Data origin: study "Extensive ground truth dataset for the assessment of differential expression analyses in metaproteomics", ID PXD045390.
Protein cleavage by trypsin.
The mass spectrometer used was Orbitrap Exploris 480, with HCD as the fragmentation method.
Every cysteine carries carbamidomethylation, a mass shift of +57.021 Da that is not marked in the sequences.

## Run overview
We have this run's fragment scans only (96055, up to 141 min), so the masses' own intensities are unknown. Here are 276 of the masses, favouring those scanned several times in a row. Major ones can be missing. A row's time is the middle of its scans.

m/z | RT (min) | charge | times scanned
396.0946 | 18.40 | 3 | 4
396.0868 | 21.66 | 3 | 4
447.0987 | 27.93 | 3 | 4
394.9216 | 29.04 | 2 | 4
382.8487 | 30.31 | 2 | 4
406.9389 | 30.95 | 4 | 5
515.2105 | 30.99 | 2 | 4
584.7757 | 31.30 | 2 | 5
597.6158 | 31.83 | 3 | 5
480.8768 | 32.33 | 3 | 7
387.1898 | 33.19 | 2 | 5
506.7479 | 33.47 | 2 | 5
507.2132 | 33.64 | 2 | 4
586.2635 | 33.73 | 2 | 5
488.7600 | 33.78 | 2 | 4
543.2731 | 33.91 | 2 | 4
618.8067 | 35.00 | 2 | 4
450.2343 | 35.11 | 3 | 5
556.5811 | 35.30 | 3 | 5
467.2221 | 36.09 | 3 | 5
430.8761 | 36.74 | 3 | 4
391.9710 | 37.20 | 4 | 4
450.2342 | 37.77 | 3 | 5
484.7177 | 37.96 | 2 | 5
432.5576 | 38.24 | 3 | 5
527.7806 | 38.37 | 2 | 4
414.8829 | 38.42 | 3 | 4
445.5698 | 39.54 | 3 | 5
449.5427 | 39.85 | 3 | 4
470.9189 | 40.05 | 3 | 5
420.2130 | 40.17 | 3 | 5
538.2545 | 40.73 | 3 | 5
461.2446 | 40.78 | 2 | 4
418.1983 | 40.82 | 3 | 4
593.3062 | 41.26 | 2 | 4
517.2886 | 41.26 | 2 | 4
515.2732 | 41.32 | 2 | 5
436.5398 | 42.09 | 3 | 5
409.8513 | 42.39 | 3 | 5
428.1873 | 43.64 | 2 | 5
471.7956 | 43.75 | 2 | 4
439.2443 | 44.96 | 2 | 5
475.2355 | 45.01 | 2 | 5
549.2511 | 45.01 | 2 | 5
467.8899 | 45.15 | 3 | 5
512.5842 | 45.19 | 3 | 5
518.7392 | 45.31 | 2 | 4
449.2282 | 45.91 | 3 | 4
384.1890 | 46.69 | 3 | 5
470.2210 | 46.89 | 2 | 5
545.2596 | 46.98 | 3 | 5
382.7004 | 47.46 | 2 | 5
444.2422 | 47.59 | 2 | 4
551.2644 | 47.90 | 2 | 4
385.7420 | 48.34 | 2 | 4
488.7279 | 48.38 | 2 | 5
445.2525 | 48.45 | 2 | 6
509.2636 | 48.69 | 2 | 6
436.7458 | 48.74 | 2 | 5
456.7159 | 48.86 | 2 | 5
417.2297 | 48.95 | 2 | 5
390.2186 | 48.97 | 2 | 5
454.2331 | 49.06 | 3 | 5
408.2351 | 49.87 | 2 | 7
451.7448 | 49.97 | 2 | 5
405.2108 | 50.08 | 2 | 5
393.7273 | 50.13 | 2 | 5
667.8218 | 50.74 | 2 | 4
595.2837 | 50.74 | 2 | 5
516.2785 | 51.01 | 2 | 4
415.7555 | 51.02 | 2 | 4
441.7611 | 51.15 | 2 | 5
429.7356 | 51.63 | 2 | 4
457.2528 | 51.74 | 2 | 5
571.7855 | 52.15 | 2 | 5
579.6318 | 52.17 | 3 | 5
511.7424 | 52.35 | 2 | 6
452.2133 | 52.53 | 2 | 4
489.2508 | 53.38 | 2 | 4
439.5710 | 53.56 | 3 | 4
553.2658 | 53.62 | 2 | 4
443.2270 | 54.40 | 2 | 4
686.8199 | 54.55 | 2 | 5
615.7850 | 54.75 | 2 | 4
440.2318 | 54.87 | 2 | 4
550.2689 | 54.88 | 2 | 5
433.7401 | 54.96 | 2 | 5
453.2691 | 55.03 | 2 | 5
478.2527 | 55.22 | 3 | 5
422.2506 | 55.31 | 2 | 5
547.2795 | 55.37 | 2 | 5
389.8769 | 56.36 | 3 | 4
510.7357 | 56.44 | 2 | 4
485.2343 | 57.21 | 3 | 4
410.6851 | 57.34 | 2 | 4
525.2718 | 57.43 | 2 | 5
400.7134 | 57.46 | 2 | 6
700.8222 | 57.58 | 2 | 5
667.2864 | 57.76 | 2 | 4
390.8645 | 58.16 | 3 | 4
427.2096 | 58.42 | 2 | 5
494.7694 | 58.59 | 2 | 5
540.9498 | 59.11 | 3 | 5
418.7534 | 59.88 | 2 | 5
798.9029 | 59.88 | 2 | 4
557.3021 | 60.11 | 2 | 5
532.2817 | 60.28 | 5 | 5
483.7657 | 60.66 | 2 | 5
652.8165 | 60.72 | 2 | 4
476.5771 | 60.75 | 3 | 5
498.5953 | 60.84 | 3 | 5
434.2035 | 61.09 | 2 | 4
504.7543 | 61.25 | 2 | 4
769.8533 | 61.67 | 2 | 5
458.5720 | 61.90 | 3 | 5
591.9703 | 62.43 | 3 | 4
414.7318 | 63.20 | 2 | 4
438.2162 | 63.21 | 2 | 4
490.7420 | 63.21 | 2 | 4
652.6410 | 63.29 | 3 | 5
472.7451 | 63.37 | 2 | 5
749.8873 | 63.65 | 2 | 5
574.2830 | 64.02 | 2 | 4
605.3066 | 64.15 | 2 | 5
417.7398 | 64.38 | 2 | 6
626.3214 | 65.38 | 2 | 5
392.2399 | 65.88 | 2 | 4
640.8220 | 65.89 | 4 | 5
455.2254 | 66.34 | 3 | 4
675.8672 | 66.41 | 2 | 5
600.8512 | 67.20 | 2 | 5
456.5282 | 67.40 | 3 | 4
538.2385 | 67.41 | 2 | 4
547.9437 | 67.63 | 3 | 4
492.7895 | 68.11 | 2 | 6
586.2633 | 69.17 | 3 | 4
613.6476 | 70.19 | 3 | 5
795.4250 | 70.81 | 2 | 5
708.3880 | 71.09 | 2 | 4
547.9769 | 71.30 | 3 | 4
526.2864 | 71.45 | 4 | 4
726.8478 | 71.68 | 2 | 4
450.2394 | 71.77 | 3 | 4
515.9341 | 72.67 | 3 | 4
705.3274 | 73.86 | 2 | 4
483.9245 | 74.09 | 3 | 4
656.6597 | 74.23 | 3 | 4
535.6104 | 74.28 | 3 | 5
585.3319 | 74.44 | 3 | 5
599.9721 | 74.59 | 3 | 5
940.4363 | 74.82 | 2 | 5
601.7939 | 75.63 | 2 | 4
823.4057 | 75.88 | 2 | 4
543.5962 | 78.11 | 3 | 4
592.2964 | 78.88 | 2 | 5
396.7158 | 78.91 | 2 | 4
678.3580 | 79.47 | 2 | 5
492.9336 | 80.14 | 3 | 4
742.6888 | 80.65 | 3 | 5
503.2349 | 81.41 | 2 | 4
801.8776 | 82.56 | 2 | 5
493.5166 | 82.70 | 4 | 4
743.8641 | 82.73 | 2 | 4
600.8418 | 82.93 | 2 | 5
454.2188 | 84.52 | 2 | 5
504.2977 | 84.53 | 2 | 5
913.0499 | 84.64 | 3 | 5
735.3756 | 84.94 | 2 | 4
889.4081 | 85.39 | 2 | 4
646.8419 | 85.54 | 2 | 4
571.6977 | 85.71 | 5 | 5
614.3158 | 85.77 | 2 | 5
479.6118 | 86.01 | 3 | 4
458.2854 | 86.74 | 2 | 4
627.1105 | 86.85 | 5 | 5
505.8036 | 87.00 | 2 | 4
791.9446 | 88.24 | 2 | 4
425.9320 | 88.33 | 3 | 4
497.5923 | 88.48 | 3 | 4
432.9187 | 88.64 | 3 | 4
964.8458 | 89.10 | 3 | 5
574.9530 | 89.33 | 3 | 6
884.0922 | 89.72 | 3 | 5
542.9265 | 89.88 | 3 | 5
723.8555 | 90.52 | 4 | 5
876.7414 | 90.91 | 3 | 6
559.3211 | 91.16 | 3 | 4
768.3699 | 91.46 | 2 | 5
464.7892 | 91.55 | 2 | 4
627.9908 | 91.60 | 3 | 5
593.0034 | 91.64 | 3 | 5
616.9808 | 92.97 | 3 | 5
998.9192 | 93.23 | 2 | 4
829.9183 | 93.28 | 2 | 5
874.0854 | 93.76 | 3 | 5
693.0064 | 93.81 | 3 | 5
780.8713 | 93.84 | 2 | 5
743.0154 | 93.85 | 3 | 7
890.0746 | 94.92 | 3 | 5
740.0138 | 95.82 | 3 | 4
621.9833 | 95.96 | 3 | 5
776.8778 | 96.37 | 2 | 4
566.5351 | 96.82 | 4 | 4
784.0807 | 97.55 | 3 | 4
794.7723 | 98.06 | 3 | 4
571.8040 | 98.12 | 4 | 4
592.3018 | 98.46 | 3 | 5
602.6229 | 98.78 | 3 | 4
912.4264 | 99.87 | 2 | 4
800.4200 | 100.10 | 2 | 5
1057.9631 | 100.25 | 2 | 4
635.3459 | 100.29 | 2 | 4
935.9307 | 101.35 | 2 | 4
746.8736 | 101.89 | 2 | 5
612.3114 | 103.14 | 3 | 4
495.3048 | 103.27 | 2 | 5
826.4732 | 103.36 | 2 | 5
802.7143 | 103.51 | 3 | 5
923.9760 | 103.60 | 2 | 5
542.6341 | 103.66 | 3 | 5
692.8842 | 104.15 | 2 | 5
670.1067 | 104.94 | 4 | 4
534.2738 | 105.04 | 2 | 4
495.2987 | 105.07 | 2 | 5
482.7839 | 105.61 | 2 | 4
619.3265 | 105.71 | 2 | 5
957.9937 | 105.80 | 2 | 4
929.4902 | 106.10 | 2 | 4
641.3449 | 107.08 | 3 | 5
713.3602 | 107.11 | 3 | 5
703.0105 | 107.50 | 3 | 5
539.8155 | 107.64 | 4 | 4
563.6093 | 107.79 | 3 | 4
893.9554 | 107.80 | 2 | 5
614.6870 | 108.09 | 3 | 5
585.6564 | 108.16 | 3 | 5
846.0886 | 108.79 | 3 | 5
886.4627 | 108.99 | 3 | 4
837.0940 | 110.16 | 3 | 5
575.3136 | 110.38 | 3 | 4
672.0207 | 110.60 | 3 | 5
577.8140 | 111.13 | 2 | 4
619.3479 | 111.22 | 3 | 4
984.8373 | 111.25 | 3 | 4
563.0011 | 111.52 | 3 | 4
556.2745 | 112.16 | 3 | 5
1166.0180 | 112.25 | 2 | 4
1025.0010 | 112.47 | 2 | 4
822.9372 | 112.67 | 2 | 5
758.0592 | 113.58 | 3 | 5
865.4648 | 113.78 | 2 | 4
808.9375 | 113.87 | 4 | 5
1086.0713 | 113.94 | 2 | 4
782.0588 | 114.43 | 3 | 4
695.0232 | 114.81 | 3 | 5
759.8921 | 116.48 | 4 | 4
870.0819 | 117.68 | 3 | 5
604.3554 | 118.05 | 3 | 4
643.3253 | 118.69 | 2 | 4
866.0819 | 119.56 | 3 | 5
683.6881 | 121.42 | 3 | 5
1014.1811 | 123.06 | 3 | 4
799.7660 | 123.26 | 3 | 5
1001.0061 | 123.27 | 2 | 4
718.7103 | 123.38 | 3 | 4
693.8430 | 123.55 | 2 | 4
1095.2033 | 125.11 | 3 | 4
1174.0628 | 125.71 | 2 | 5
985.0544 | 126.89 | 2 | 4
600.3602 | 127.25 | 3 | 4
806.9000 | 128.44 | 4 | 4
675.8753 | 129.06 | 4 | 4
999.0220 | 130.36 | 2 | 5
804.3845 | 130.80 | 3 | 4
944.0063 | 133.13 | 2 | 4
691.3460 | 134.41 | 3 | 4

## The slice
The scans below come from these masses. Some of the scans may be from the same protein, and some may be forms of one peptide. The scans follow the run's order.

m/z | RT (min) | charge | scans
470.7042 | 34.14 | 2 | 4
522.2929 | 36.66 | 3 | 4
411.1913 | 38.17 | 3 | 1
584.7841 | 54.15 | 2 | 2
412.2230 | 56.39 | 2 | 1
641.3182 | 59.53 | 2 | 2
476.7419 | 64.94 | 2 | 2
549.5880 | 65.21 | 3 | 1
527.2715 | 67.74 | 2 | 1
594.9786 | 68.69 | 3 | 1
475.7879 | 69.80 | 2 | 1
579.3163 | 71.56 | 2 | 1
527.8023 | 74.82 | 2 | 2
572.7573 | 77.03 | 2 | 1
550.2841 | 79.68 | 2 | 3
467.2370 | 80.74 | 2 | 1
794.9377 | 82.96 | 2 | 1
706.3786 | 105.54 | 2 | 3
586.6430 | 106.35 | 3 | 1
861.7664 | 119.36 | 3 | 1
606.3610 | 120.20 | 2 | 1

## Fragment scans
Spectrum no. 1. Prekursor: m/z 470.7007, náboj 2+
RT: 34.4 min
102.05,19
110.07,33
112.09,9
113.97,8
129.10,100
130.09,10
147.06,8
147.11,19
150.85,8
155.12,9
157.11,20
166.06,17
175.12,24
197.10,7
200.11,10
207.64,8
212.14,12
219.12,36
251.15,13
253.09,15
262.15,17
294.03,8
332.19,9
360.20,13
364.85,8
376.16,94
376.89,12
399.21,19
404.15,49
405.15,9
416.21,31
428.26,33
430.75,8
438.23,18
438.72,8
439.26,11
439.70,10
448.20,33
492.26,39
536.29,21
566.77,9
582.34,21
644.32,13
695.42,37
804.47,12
Best hit: none found

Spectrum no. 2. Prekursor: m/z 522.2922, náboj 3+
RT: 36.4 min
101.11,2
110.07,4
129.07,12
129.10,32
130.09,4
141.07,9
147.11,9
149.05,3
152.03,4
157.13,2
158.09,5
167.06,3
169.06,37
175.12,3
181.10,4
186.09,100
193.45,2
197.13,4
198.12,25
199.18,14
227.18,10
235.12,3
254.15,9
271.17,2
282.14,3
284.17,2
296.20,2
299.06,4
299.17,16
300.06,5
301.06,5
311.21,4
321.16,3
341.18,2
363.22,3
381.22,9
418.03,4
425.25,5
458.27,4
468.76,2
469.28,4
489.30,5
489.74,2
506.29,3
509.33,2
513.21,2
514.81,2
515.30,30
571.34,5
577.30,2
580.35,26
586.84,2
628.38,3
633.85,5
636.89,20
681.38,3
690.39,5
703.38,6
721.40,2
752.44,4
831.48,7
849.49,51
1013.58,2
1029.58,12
Best hit: not identified

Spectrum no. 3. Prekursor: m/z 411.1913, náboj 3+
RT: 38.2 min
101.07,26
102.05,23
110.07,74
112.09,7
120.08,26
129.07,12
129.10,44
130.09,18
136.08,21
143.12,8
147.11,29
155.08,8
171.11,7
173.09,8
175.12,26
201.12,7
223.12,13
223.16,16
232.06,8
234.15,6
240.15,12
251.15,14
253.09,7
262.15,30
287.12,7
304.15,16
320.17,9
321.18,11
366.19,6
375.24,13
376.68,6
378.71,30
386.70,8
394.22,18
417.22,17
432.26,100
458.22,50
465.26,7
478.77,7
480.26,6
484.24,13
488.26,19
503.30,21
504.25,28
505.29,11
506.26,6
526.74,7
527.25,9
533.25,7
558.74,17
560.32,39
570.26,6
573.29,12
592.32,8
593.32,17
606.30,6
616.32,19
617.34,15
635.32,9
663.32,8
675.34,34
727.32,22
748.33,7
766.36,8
Best hit: GERFEEYSSK
Estimated confidence: high
Source protein: Conserved hypothetical exported protein (RL0971, Q1MKN6, Rhizobium johnstonii)
Fragment ions:
y1-H2O	129.10
y1	147.11
imm F	120.08
imm E	102.05
imm Y	136.08
y1-NH3	130.09
y4	484.24
y3	321.18
imm R-NH3	112.09
b6	748.33
y2	234.15
Likely interfering peptide: RYPAQLSGGQR, 3+, precursor 411.55. Ions: y1 175.12, b2 320.17, y4 417.22, b4 488.26, y5 504.25, y6 617.34

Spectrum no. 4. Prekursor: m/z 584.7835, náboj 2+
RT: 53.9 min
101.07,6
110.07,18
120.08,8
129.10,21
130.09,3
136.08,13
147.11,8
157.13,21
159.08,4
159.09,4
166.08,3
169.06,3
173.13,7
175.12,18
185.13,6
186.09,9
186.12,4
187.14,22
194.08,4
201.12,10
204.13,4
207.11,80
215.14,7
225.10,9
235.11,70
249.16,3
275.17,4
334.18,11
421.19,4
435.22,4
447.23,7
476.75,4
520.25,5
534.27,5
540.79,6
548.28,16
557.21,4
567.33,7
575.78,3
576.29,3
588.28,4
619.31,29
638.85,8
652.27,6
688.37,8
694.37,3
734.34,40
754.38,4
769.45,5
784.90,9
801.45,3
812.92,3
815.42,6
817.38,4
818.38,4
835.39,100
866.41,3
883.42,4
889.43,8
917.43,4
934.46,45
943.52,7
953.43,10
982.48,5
Best hit: SFVTDATNASR
Estimated confidence: very high
Source protein: Glycerol kinase (glpK, Q1MDC1, Rhizobium johnstonii)
Fragment ions:
y8	835.39
a2	207.11
b2	235.11
y9	934.46
y7	734.34
y6	619.31
y1	175.12
y5	548.28
b3	334.18
internal VT	201.12
internal NA	186.09
imm F	120.08
y4	447.23
internal VT-CO	173.13
y8-H2O	817.38
y9-NH3	917.43
internal AS	159.08
b4	435.22
precursor-H2O(2+)+i	576.29
precursor-H2O(2+)	575.78

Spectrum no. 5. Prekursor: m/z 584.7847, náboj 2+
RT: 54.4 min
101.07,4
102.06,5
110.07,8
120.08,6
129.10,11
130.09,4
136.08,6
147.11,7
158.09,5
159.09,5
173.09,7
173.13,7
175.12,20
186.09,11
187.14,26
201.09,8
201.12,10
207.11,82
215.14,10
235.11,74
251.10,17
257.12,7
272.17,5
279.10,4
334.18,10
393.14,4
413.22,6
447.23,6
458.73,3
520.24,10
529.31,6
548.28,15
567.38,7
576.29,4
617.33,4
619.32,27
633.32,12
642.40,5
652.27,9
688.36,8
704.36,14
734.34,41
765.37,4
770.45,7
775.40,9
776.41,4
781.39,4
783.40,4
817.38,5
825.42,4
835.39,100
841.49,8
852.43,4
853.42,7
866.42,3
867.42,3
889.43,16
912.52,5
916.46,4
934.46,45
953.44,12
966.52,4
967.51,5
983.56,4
The same precursor as scan 4 and at about the same time. The peaks in common include that scan's b3, y1, y4, y5, y6, y7, y8 and y9.
Best hit: SFVTDATNASR
Estimated confidence: very high
Source protein: Glycerol kinase (glpK, Q1MDC1, Rhizobium johnstonii)
Fragment ions:
y8	835.39
a2	207.11
b2	235.11
y9	934.46
y7	734.34
y6	619.32
y1	175.12
y5	548.28
internal NA	186.09
internal VT	201.12
b3	334.18
internal AT	173.09
internal VT-CO	173.13
y4	447.23
imm F	120.08
y8-H2O	817.38
y1-NH3	158.09
y9-H2O(2+)	458.73
Likely interfering peptide: DYNAALSEER, 2+, precursor 584.27. Ions: b2 279.10, b3 393.14, y5 633.32, y6 704.36, y7 775.40, y8 889.43

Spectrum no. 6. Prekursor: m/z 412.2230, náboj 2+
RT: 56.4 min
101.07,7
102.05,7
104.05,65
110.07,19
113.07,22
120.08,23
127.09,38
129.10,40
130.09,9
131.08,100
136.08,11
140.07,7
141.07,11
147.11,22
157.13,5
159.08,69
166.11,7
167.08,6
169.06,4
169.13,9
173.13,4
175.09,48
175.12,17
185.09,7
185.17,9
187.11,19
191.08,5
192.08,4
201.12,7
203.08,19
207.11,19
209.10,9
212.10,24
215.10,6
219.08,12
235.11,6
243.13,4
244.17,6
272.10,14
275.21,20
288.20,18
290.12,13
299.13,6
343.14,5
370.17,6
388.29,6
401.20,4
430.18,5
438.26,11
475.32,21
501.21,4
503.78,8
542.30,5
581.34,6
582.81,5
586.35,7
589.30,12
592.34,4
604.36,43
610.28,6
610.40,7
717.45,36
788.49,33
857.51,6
Best hit: no confident match
Several fragments fit a peptide of similar m/z: ASAMSAIESIKK, 3+, precursor 412.56. Ions: y1 147.11, b2 159.08, y2 275.21, y3 388.29, y4 475.32, y5 604.36, y6 717.45, y7 788.49

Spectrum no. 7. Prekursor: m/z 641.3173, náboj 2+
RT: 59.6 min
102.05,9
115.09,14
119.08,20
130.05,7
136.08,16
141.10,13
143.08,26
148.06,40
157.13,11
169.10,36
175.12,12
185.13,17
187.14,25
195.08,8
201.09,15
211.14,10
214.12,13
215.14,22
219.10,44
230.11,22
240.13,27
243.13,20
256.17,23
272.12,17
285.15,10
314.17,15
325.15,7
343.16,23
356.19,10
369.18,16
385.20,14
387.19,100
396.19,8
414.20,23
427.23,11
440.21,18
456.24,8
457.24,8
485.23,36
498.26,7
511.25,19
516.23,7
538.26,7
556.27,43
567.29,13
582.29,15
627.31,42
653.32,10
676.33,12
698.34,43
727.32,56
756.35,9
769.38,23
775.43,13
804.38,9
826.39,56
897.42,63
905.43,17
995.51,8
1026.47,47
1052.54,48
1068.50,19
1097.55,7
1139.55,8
Best hit: AALEAVCYQTR
Estimated confidence: very high
Source protein: Glycerol kinase (glpK, Q1MDC1, Rhizobium johnstonii)
Fragment ions:
y7	897.42
y6	826.39
y5	727.32
y8	1026.47
b2	143.08
b3	256.17
y7-H2O(2+)	440.21
imm Y	136.08
internal ALE	314.17
b4	385.20
a2	115.09
y4	567.29
y1	175.12
imm E	102.05
y9	1139.55
b5	456.24

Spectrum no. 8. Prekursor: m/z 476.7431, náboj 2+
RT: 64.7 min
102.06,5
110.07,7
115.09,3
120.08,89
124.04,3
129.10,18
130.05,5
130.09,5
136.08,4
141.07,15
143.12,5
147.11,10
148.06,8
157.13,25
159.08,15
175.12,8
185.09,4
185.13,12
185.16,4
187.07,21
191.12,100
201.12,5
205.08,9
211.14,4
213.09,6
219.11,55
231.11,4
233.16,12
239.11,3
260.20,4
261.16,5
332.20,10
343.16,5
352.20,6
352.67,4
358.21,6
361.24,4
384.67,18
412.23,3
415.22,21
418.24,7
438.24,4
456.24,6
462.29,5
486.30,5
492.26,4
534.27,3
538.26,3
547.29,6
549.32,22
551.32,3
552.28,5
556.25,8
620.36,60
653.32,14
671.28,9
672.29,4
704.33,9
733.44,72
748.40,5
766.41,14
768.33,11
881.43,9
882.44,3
Best hit: ADITHPLGE
Estimated confidence: very high
Source protein: HTH transcriptional regulator (pRL90308, Q1M8D6, Rhizobium johnstonii)
Fragment ions:
b2	187.07
y4	415.22
a2	159.08
y6	653.32
y7	766.41
y2	205.08
y1	148.06
imm H	110.07
imm E	102.06
b7	748.40
y5	552.28
y1-H2O	130.05
y5-H2O	534.27
b5	538.26
Likely interfering peptide: AFLASTTIK, 2+, precursor 476.28. Ions: y1 147.11, b2 219.11, y2 260.20, b3 332.20, y3 361.24, y4 462.29, y5 549.32, y6 620.36, y7 733.44

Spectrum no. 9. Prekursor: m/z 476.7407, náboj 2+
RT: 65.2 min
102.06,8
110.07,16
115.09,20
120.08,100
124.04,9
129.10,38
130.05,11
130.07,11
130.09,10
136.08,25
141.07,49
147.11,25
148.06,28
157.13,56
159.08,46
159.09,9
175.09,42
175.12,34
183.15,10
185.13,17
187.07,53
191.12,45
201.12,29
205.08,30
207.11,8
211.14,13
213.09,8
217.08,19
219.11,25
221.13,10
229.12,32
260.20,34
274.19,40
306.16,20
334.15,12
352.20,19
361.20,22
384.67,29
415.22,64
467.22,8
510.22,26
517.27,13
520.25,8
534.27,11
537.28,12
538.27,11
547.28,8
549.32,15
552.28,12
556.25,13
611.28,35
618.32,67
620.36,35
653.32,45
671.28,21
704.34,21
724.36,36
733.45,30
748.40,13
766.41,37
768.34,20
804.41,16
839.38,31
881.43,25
The same precursor as scan 8 and at about the same time. The peaks in common include scan 8's b5, b7, y1, y2, y4, y5, y6 and y7.
Best hit: ADITHPLGE
Estimated confidence: very high
Source protein: HTH transcriptional regulator (pRL90308, Q1M8D6, Rhizobium johnstonii)
Fragment ions:
y4	415.22
b2	187.07
a2	159.08
y6	653.32
y7	766.41
y2	205.08
y1	148.06
y8	881.43
internal ITH	352.20
imm H	110.07
b7	748.40
y5	552.28
y1-H2O	130.05
b5	538.27
y5-H2O	534.27
imm E	102.06
internal DITH	467.22
b5-H2O	520.25

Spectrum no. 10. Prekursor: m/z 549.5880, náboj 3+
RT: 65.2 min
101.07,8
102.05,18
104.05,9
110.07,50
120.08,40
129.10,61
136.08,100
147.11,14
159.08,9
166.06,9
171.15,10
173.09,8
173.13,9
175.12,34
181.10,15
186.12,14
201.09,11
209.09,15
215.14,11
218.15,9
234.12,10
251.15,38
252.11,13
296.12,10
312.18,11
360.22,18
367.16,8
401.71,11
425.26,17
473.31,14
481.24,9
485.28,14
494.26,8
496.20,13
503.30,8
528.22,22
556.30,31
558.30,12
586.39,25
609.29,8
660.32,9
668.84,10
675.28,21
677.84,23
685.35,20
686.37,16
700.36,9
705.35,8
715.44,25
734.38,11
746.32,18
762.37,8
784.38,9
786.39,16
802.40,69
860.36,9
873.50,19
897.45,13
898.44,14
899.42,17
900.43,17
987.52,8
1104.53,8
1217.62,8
Best hit: none found
Several fragments fit a peptide of similar m/z: HNFEFANTEMLHR, 3+, precursor 549.25. Ions: y1 175.12, b2 252.11, y2 312.18, y3 425.26, b4 528.22, y4 556.30, y5 685.35, b6 746.32, y6 786.39, b7 860.36, y7 900.43

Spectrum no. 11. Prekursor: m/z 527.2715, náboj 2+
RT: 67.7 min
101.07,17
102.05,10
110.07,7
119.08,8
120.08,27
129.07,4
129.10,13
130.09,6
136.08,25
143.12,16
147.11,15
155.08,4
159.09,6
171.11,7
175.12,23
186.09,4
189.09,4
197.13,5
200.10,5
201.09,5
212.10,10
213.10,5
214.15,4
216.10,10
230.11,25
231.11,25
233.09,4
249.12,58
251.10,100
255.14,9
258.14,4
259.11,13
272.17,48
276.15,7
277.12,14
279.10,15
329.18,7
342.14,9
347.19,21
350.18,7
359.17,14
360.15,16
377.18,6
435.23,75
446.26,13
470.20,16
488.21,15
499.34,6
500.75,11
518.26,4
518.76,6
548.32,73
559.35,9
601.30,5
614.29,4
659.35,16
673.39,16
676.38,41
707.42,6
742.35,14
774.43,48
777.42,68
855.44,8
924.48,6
Best hit: EFTQIYPR
Estimated confidence: very high
Source protein: Glycerol kinase (glpK, Q1MDC1, Rhizobium johnstonii)
Fragment ions:
y3	435.23
y4	548.32
y6	777.42
a2	249.12
y2	272.17
y5	676.38
imm F	120.08
imm Y	136.08
internal TQ	230.11
y1	175.12
imm Q	101.07
b3-H2O	360.15
y5-NH3	659.35
b4-H2O	488.21
internal FTQ-H2O	359.17
b2	277.12
b2-H2O	259.11
a1	102.05
internal TQ-H2O	212.10
y2-NH3	255.14
internal FTQ	377.18
b5-H2O	601.30
precursor-H2O(2+)	518.26
Likely interfering peptide: DYTNLVAEK, 2+, precursor 526.77. Ions: y1 147.11, y2 276.15, b2 279.10, y3 347.19, y4 446.26, y5 559.35, y6 673.39, y7 774.43

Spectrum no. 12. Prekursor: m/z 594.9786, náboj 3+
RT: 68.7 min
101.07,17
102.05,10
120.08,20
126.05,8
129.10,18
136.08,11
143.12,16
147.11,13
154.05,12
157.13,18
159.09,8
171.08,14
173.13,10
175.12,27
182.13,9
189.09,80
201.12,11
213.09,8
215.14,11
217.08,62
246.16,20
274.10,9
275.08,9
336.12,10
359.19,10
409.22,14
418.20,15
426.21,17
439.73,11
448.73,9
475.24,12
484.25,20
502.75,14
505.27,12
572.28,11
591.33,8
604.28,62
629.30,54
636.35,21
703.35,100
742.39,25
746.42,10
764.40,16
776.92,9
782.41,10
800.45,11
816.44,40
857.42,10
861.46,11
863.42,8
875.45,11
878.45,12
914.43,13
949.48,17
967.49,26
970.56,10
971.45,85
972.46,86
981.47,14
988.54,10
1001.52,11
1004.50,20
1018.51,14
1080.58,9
Best hit: ETGRPIQNAIVWQDR
Estimated confidence: very high
Source protein: Glycerol kinase (glpK, Q1MDC1, Rhizobium johnstonii)
Fragment ions:
y5	703.35
y4	604.28
y6	816.44
y1	175.12
b9	967.49
b6-H2O	636.35
b9(2+)	484.25
b9-H2O	949.48
imm Q	101.07
b4-H2O	426.21
b7-H2O	764.40
y3	418.20
b8-H2O	878.45
b9-H2O(2+)	475.24
y8	1001.52
b8-H2O(2+)	439.73
a1	102.05
b7	782.41
b10	1080.58
y13(2+)	776.92
b8(2+)	448.73
b2-H2O	213.09
imm W	159.09
Likely interfering peptide: SEGGDLGYFSR, 2+, precursor 594.27. Ions: b2 217.08, b3 274.10, y3 409.22, y4 572.28, y5 629.30, y6 742.39, y7 857.42, y8 914.43, y9 971.45

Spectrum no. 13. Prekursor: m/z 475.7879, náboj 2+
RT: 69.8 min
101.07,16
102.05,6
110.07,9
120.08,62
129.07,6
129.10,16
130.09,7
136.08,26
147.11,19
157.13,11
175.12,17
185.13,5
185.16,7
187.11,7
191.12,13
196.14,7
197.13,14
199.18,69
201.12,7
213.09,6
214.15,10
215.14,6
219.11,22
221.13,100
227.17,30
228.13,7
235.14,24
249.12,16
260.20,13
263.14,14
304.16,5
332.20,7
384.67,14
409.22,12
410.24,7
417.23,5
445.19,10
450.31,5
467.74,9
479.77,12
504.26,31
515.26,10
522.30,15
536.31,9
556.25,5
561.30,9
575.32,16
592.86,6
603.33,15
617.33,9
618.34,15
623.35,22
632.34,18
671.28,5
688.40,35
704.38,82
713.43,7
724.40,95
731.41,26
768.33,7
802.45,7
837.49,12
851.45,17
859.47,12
Best hit: LLTTIAYR
Estimated confidence: very high
Source protein: Glycerol kinase (glpK, Q1MDC1, Rhizobium johnstonii)
Fragment ions:
y6	724.40
a2	199.18
b2	227.17
imm Y	136.08
y5	623.35
y1	175.12
y4	522.30
y7	837.49
y3	409.22
y7-H2O(2+)	410.24

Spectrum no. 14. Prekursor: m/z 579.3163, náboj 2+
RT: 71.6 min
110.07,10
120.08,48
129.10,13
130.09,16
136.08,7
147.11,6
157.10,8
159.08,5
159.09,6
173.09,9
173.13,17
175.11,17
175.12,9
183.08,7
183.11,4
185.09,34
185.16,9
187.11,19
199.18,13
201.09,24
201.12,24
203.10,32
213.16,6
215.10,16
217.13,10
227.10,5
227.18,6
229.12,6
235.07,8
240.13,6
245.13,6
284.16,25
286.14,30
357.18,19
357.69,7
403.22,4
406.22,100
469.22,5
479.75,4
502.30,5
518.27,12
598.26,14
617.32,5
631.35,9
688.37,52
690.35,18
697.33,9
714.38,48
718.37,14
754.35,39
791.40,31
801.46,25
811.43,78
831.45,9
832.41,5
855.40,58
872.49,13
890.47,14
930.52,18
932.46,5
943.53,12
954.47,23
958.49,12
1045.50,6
Best hit: DVAALGITNQR
Estimated confidence: moderate
Not ruled out: DVAAIGITNQR - very low
Source protein: Glycerol kinase (glpK, Q1MDC1, Rhizobium johnstonii)
Fragment ions, taking the likeliest candidate:
y6	688.37
b3	286.14
y7	801.46
a2	187.11
b4	357.18
b2	215.10
y8	872.49
y4	518.27
y9	943.53
y1	175.12
y5	631.35
Likely interfering peptide: EAFPPDEVVR, 2+, precursor 579.79. Ions: b2 201.09, y4 502.30, y5 617.32, y6 714.38, y7 811.43

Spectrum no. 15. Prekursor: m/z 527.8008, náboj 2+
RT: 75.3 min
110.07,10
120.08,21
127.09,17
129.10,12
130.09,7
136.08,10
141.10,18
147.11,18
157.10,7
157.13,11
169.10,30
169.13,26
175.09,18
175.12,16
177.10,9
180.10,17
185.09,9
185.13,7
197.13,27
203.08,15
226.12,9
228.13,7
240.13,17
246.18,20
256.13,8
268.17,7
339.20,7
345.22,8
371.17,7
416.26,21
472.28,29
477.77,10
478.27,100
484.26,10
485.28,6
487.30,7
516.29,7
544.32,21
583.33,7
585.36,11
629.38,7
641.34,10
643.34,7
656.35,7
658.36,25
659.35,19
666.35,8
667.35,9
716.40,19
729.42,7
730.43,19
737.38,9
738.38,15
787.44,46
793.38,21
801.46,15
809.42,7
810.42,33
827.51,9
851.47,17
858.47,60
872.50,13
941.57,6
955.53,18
Best hit: VPAAMLPEVK
Estimated confidence: very high
Source protein: Glycerol kinase (glpK, Q1MDC1, Rhizobium johnstonii)
Fragment ions:
y9(2+)	478.27
y8	858.47
y7	787.44
y4	472.28
b2	197.13
a2	169.13
y2	246.18
y6	716.40
y9	955.53
y1	147.11
internal PAA	240.13
y1-H2O	129.10
y5	585.36
internal PAAML	484.26
b6	583.33
y1-NH3	130.09
b3	268.17
b8	809.42
internal PAAM	371.17
b4	339.20
Likely interfering peptide: SPAATLMIPR, 2+, precursor 528.80. Ions: y1 175.12, b2 185.09, b3 256.13, y4 516.29, y5 629.38, y6 730.43, y7 801.46, y8 872.50

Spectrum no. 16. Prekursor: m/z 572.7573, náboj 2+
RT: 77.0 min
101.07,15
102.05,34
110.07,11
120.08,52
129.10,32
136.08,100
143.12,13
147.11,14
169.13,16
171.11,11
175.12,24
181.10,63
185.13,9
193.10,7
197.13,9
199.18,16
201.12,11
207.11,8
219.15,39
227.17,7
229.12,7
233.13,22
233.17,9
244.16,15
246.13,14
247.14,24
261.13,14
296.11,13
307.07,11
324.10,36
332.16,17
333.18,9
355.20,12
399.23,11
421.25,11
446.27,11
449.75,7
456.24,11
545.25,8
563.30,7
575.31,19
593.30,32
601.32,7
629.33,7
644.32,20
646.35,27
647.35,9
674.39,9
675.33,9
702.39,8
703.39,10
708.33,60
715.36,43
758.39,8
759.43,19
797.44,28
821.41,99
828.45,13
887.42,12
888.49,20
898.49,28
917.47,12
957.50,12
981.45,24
Best hit: YCLDGDFVR
Estimated confidence: very high
Source protein: Conserved hypothetical exported protein (RL0971, Q1MKN6, Rhizobium johnstonii)
Fragment ions:
imm Y	136.08
y7	821.41
y6	708.33
imm F	120.08
b2	324.10
y5	593.30
y1	175.12
y8	981.45
a2	296.11
y3	421.25
Likely interfering peptide: LGKPFSQAQLAEAISR, 3+, precursor 572.65. Ions: b2 171.11, y4 446.27, y5 575.31, y6 646.35, y7 759.43

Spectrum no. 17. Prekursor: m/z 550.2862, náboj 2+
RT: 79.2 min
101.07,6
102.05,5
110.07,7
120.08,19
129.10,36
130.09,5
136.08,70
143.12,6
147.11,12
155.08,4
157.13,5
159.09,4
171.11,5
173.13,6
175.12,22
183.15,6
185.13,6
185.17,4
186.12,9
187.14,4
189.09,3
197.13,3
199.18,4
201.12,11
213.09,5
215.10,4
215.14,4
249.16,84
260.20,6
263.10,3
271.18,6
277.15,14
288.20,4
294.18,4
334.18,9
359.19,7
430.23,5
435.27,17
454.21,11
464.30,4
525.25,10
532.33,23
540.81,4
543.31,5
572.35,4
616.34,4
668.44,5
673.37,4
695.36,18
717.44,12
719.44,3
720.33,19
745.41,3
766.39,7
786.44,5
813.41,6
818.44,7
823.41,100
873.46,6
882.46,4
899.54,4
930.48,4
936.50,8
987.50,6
Best hit: not identified

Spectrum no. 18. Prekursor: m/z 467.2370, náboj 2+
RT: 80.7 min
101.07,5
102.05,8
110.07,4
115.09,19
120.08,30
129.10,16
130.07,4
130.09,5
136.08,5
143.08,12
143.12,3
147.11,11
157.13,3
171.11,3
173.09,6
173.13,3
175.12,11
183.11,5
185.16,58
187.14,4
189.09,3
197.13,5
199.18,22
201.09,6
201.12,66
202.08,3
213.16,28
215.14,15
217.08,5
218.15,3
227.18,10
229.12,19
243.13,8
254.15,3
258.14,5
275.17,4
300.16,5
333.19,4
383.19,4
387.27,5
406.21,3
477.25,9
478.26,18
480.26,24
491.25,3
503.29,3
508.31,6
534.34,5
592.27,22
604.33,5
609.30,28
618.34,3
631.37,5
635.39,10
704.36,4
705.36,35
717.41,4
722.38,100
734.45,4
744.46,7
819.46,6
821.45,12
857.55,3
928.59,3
Best hit: DLLDAMQK
Estimated confidence: very high
Source protein: Glycerol kinase (glpK, Q1MDC1, Rhizobium johnstonii)
Fragment ions:
a2	201.12
y6	705.36
y5	592.27
b2	229.12
y1-H2O	129.10
y1	147.11
y4	477.25
y2-NH3	258.14
y1-NH3	130.09
internal LDA	300.16
imm Q	101.07
y2	275.17
y3	406.21
Likely interfering peptide: LVLEFASR, 2+, precursor 467.77. Ions: y1 175.12, b2 213.16, y3 333.19, y4 480.26, y5 609.30, y6 722.38, y7 821.45

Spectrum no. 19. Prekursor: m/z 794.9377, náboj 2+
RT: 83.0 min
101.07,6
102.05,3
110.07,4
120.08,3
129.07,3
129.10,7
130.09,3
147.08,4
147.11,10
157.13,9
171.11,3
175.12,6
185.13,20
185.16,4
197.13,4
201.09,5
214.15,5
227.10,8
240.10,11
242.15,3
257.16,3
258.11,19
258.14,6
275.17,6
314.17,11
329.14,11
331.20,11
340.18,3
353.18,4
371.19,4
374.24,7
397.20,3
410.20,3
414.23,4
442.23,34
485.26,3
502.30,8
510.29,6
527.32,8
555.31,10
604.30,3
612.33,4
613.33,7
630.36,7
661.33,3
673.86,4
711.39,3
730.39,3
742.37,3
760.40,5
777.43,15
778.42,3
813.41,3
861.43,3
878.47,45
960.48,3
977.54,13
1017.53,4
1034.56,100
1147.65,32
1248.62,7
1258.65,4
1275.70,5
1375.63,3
Best hit: LAEQIGVTFQQVQK
Estimated confidence: very high
Source protein: HTH transcriptional regulator (pRL90308, Q1M8D6, Rhizobium johnstonii)
Fragment ions:
y9	1034.56
y7	878.47
b4	442.23
y10	1147.65
b2	185.13
internal EQ	258.11
y6	777.43
y8	977.54
b3	314.17
internal AEQ	329.14
internal EQ-H2O	240.10
b5	555.31
y1	147.11
a2	157.13
a5	527.32
y4	502.30
y3	374.24
y5	630.36
y5-NH3	613.33
y1-H2O	129.10
y2	275.17
imm Q	101.07
y2-NH3	258.14
y6-NH3	760.40
y11	1275.70
internal QI-CO	214.15
internal AE	201.09
internal EQI	371.19
y1-NH3	130.09
internal QI	242.15
imm E	102.05
y2-H2O	257.16
imm F	120.08
internal IG	171.11

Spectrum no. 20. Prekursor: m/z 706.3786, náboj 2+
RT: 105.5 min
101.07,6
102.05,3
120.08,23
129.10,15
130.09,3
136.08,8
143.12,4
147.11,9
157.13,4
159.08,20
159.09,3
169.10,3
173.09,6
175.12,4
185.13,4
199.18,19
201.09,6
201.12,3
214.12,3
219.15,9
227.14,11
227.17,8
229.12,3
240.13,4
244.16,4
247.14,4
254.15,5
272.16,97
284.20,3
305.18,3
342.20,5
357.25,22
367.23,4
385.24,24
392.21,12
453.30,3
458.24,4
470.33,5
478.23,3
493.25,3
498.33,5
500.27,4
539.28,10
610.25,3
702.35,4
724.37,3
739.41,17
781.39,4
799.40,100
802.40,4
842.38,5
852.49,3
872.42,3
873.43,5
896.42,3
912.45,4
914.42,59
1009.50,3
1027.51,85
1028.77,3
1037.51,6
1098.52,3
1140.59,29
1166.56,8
Best hit: TGLLLDPYFSGTK
Estimated confidence: low
Not ruled out: TGLILDPYFSGTK - low
Source protein: Glycerol kinase (glpK, Q1MDC1, Rhizobium johnstonii)
Fragment ions, taking the likeliest candidate:
y7	799.40
b3	272.16
y9	1027.51
y8	914.42
y10	1140.59
b4	385.24
imm F	120.08
a4	357.25
b2	159.08
internal LL-CO	199.18
y1-H2O	129.10
y4	392.21
y5	539.28
y1	147.11
internal LL	227.17
imm Y	136.08
a5	470.33
b3-H2O	254.15
internal LLD	342.20
b5	498.33
b4-H2O	367.23
y6	702.35
a3	244.16
y7-H2O	781.39
internal LD-CO	201.12
y1-NH3	130.09
internal GLL	284.20
y9-H2O	1009.50
y3	305.18
internal LD	229.12

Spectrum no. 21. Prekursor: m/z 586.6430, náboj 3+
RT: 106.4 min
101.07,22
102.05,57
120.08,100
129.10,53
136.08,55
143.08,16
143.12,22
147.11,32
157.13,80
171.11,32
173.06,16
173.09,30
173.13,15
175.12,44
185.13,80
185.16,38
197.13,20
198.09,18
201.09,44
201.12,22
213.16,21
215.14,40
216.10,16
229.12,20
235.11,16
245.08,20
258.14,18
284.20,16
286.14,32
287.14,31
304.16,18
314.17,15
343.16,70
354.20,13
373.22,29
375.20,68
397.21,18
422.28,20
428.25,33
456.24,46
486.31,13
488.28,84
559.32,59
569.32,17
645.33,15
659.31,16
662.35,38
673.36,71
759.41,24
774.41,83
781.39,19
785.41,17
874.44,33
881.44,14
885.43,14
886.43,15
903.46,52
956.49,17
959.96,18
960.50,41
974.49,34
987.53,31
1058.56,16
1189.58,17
Best hit: DGLGIIGSAAETNALAER
Estimated confidence: high
Source protein: Glycerol kinase (glpK, Q1MDC1, Rhizobium johnstonii)
Fragment ions:
y4	488.28
y7	774.41
y6	673.36
b4	343.16
y3	375.20
y5	559.32
imm E	102.05
y8	903.46
b5	456.24
y1	175.12
y9	974.49
a5	428.25
b3	286.14
y2-NH3	287.14
y2	304.16
a3	258.14
internal GSA-H2O	198.09
y9-H2O	956.49
y12	1189.58
internal GSA	216.10
b2	173.06
internal LGI	284.20
internal LAE	314.17
y8-NH3	886.43

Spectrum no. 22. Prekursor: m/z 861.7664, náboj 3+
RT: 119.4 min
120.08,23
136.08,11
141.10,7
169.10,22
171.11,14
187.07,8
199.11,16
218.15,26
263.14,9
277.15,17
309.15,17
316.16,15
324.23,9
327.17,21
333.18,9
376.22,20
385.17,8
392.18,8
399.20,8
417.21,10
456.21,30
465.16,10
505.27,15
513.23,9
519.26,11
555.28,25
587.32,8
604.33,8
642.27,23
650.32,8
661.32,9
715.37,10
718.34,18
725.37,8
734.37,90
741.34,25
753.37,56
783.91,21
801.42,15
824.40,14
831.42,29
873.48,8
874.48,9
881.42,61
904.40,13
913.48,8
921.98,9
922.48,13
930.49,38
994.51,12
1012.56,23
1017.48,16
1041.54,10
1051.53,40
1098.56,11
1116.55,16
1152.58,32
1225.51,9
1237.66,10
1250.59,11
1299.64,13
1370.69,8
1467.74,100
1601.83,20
Best hit: ADPTQEVYLVPAFTGLGAPHWDAK
Estimated confidence: very high
Source protein: Glycerol kinase (glpK, Q1MDC1, Rhizobium johnstonii)
Fragment ions:
y14	1467.74
y14(2+)	734.37
y8	881.42
y6	753.37
y10	1051.53
y11	1152.58
internal PTQE	456.21
y2	218.15
b7	741.34
internal PTQEV	555.28
imm F	120.08
b6	642.27
internal PA	169.10
internal PTQ	327.17
y15(2+)	783.91
internal VYL	376.22
internal PTQEVY	718.34
internal YL	277.15
internal PTQ-H2O	309.15
b9	1017.48
internal PT	199.11
b10	1116.55
internal EVYL	505.27
internal PAF	316.16
internal GL	171.11
y7	824.40
y12	1299.64
b8	904.40
y17(2+)+i	922.48
y9	994.51
imm Y	136.08
y4	519.26
internal PAFT	417.21
y3	333.18
y17(2+)	921.98
internal VY	263.14
b5	513.23
y14-H2O(2+)	725.37
internal EVY	392.18
y13	1370.69
internal PAFTGL	587.32
b2	187.07
y12(2+)	650.32
b4	385.17
internal PA-CO	141.10

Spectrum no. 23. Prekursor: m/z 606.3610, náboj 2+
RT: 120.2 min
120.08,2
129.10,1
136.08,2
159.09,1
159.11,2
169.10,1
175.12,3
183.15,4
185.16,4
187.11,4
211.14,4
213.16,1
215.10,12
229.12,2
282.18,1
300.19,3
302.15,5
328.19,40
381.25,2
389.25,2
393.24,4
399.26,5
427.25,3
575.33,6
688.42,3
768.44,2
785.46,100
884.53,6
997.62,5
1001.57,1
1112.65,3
Best hit: VDLVPLWTLR
Estimated confidence: very high
Source protein: Conserved hypothetical exported protein (RL0971, Q1MKN6, Rhizobium johnstonii)
Fragment ions:
y6	785.46
b3	328.19
b2	215.10
y7	884.53
y4	575.33
y8	997.62
a4	399.26
internal LV-CO	185.16
y6(2+)	393.24
internal PL-CO	183.15
a2	187.11
internal PL	211.14
b4	427.25
a3	300.19
y1	175.12
y5	688.42
y9	1112.65
y6-NH3	768.44
internal DL	229.12
y3	389.25
internal LV	213.16
imm W	159.09

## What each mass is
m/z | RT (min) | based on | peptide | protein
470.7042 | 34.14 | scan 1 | no label | -
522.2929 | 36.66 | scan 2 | no label | -
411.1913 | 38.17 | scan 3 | GERFEEYSSK | Conserved hypothetical exported protein (Q1MKN6)
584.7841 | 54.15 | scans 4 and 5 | SFVTDATNASR | glpK
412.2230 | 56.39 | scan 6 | no label | -
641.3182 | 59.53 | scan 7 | AALEAVCYQTR | glpK
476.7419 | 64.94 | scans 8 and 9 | ADITHPLGE | HTH transcriptional regulator (Q1M8D6)
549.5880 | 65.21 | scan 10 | no label | -
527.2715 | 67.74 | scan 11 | EFTQIYPR | glpK
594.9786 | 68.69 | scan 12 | ETGRPIQNAIVWQDR | glpK
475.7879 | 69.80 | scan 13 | LLTTIAYR | glpK
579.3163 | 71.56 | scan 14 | DVAALGITNQR (I or L uncertain) | glpK
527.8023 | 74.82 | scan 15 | VPAAMLPEVK | glpK
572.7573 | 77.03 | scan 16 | YCLDGDFVR | Conserved hypothetical exported protein (Q1MKN6)
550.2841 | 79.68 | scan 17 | no label | -
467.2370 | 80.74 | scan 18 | DLLDAMQK | glpK
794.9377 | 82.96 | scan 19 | LAEQIGVTFQQVQK | HTH transcriptional regulator (Q1M8D6)
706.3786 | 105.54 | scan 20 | TGLLLDPYFSGTK (I or L uncertain) | glpK
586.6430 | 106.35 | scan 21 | DGLGIIGSAAETNALAER | glpK
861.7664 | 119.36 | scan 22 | ADPTQEVYLVPAFTGLGAPHWDAK | glpK
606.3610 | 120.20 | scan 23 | VDLVPLWTLR | Conserved hypothetical exported protein (Q1MKN6)

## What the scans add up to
- Scans 3, 16 and 23: 3 peptides of Conserved hypothetical exported protein (RL0971, Q1MKN6, Rhizobium johnstonii). These scans cover residues 172-181 and 222-240 of its 331 residues.
- Scans 4, 5, 7, 11, 12, 13, 14, 15, 18, 20, 21 and 22: 11 peptides of Glycerol kinase (glpK, Q1MDC1, Rhizobium johnstonii). These scans cover residues 33-40, 72-82, 91-105, 127-139, 177-187, 208-217, 284-291, 316-357 and 377-395 of its 497 residues.
- Scans 8, 9 and 19: 2 peptides of HTH transcriptional regulator (pRL90308, Q1M8D6, Rhizobium johnstonii). These scans cover residues 31-44 and 144-152 of its 152 residues.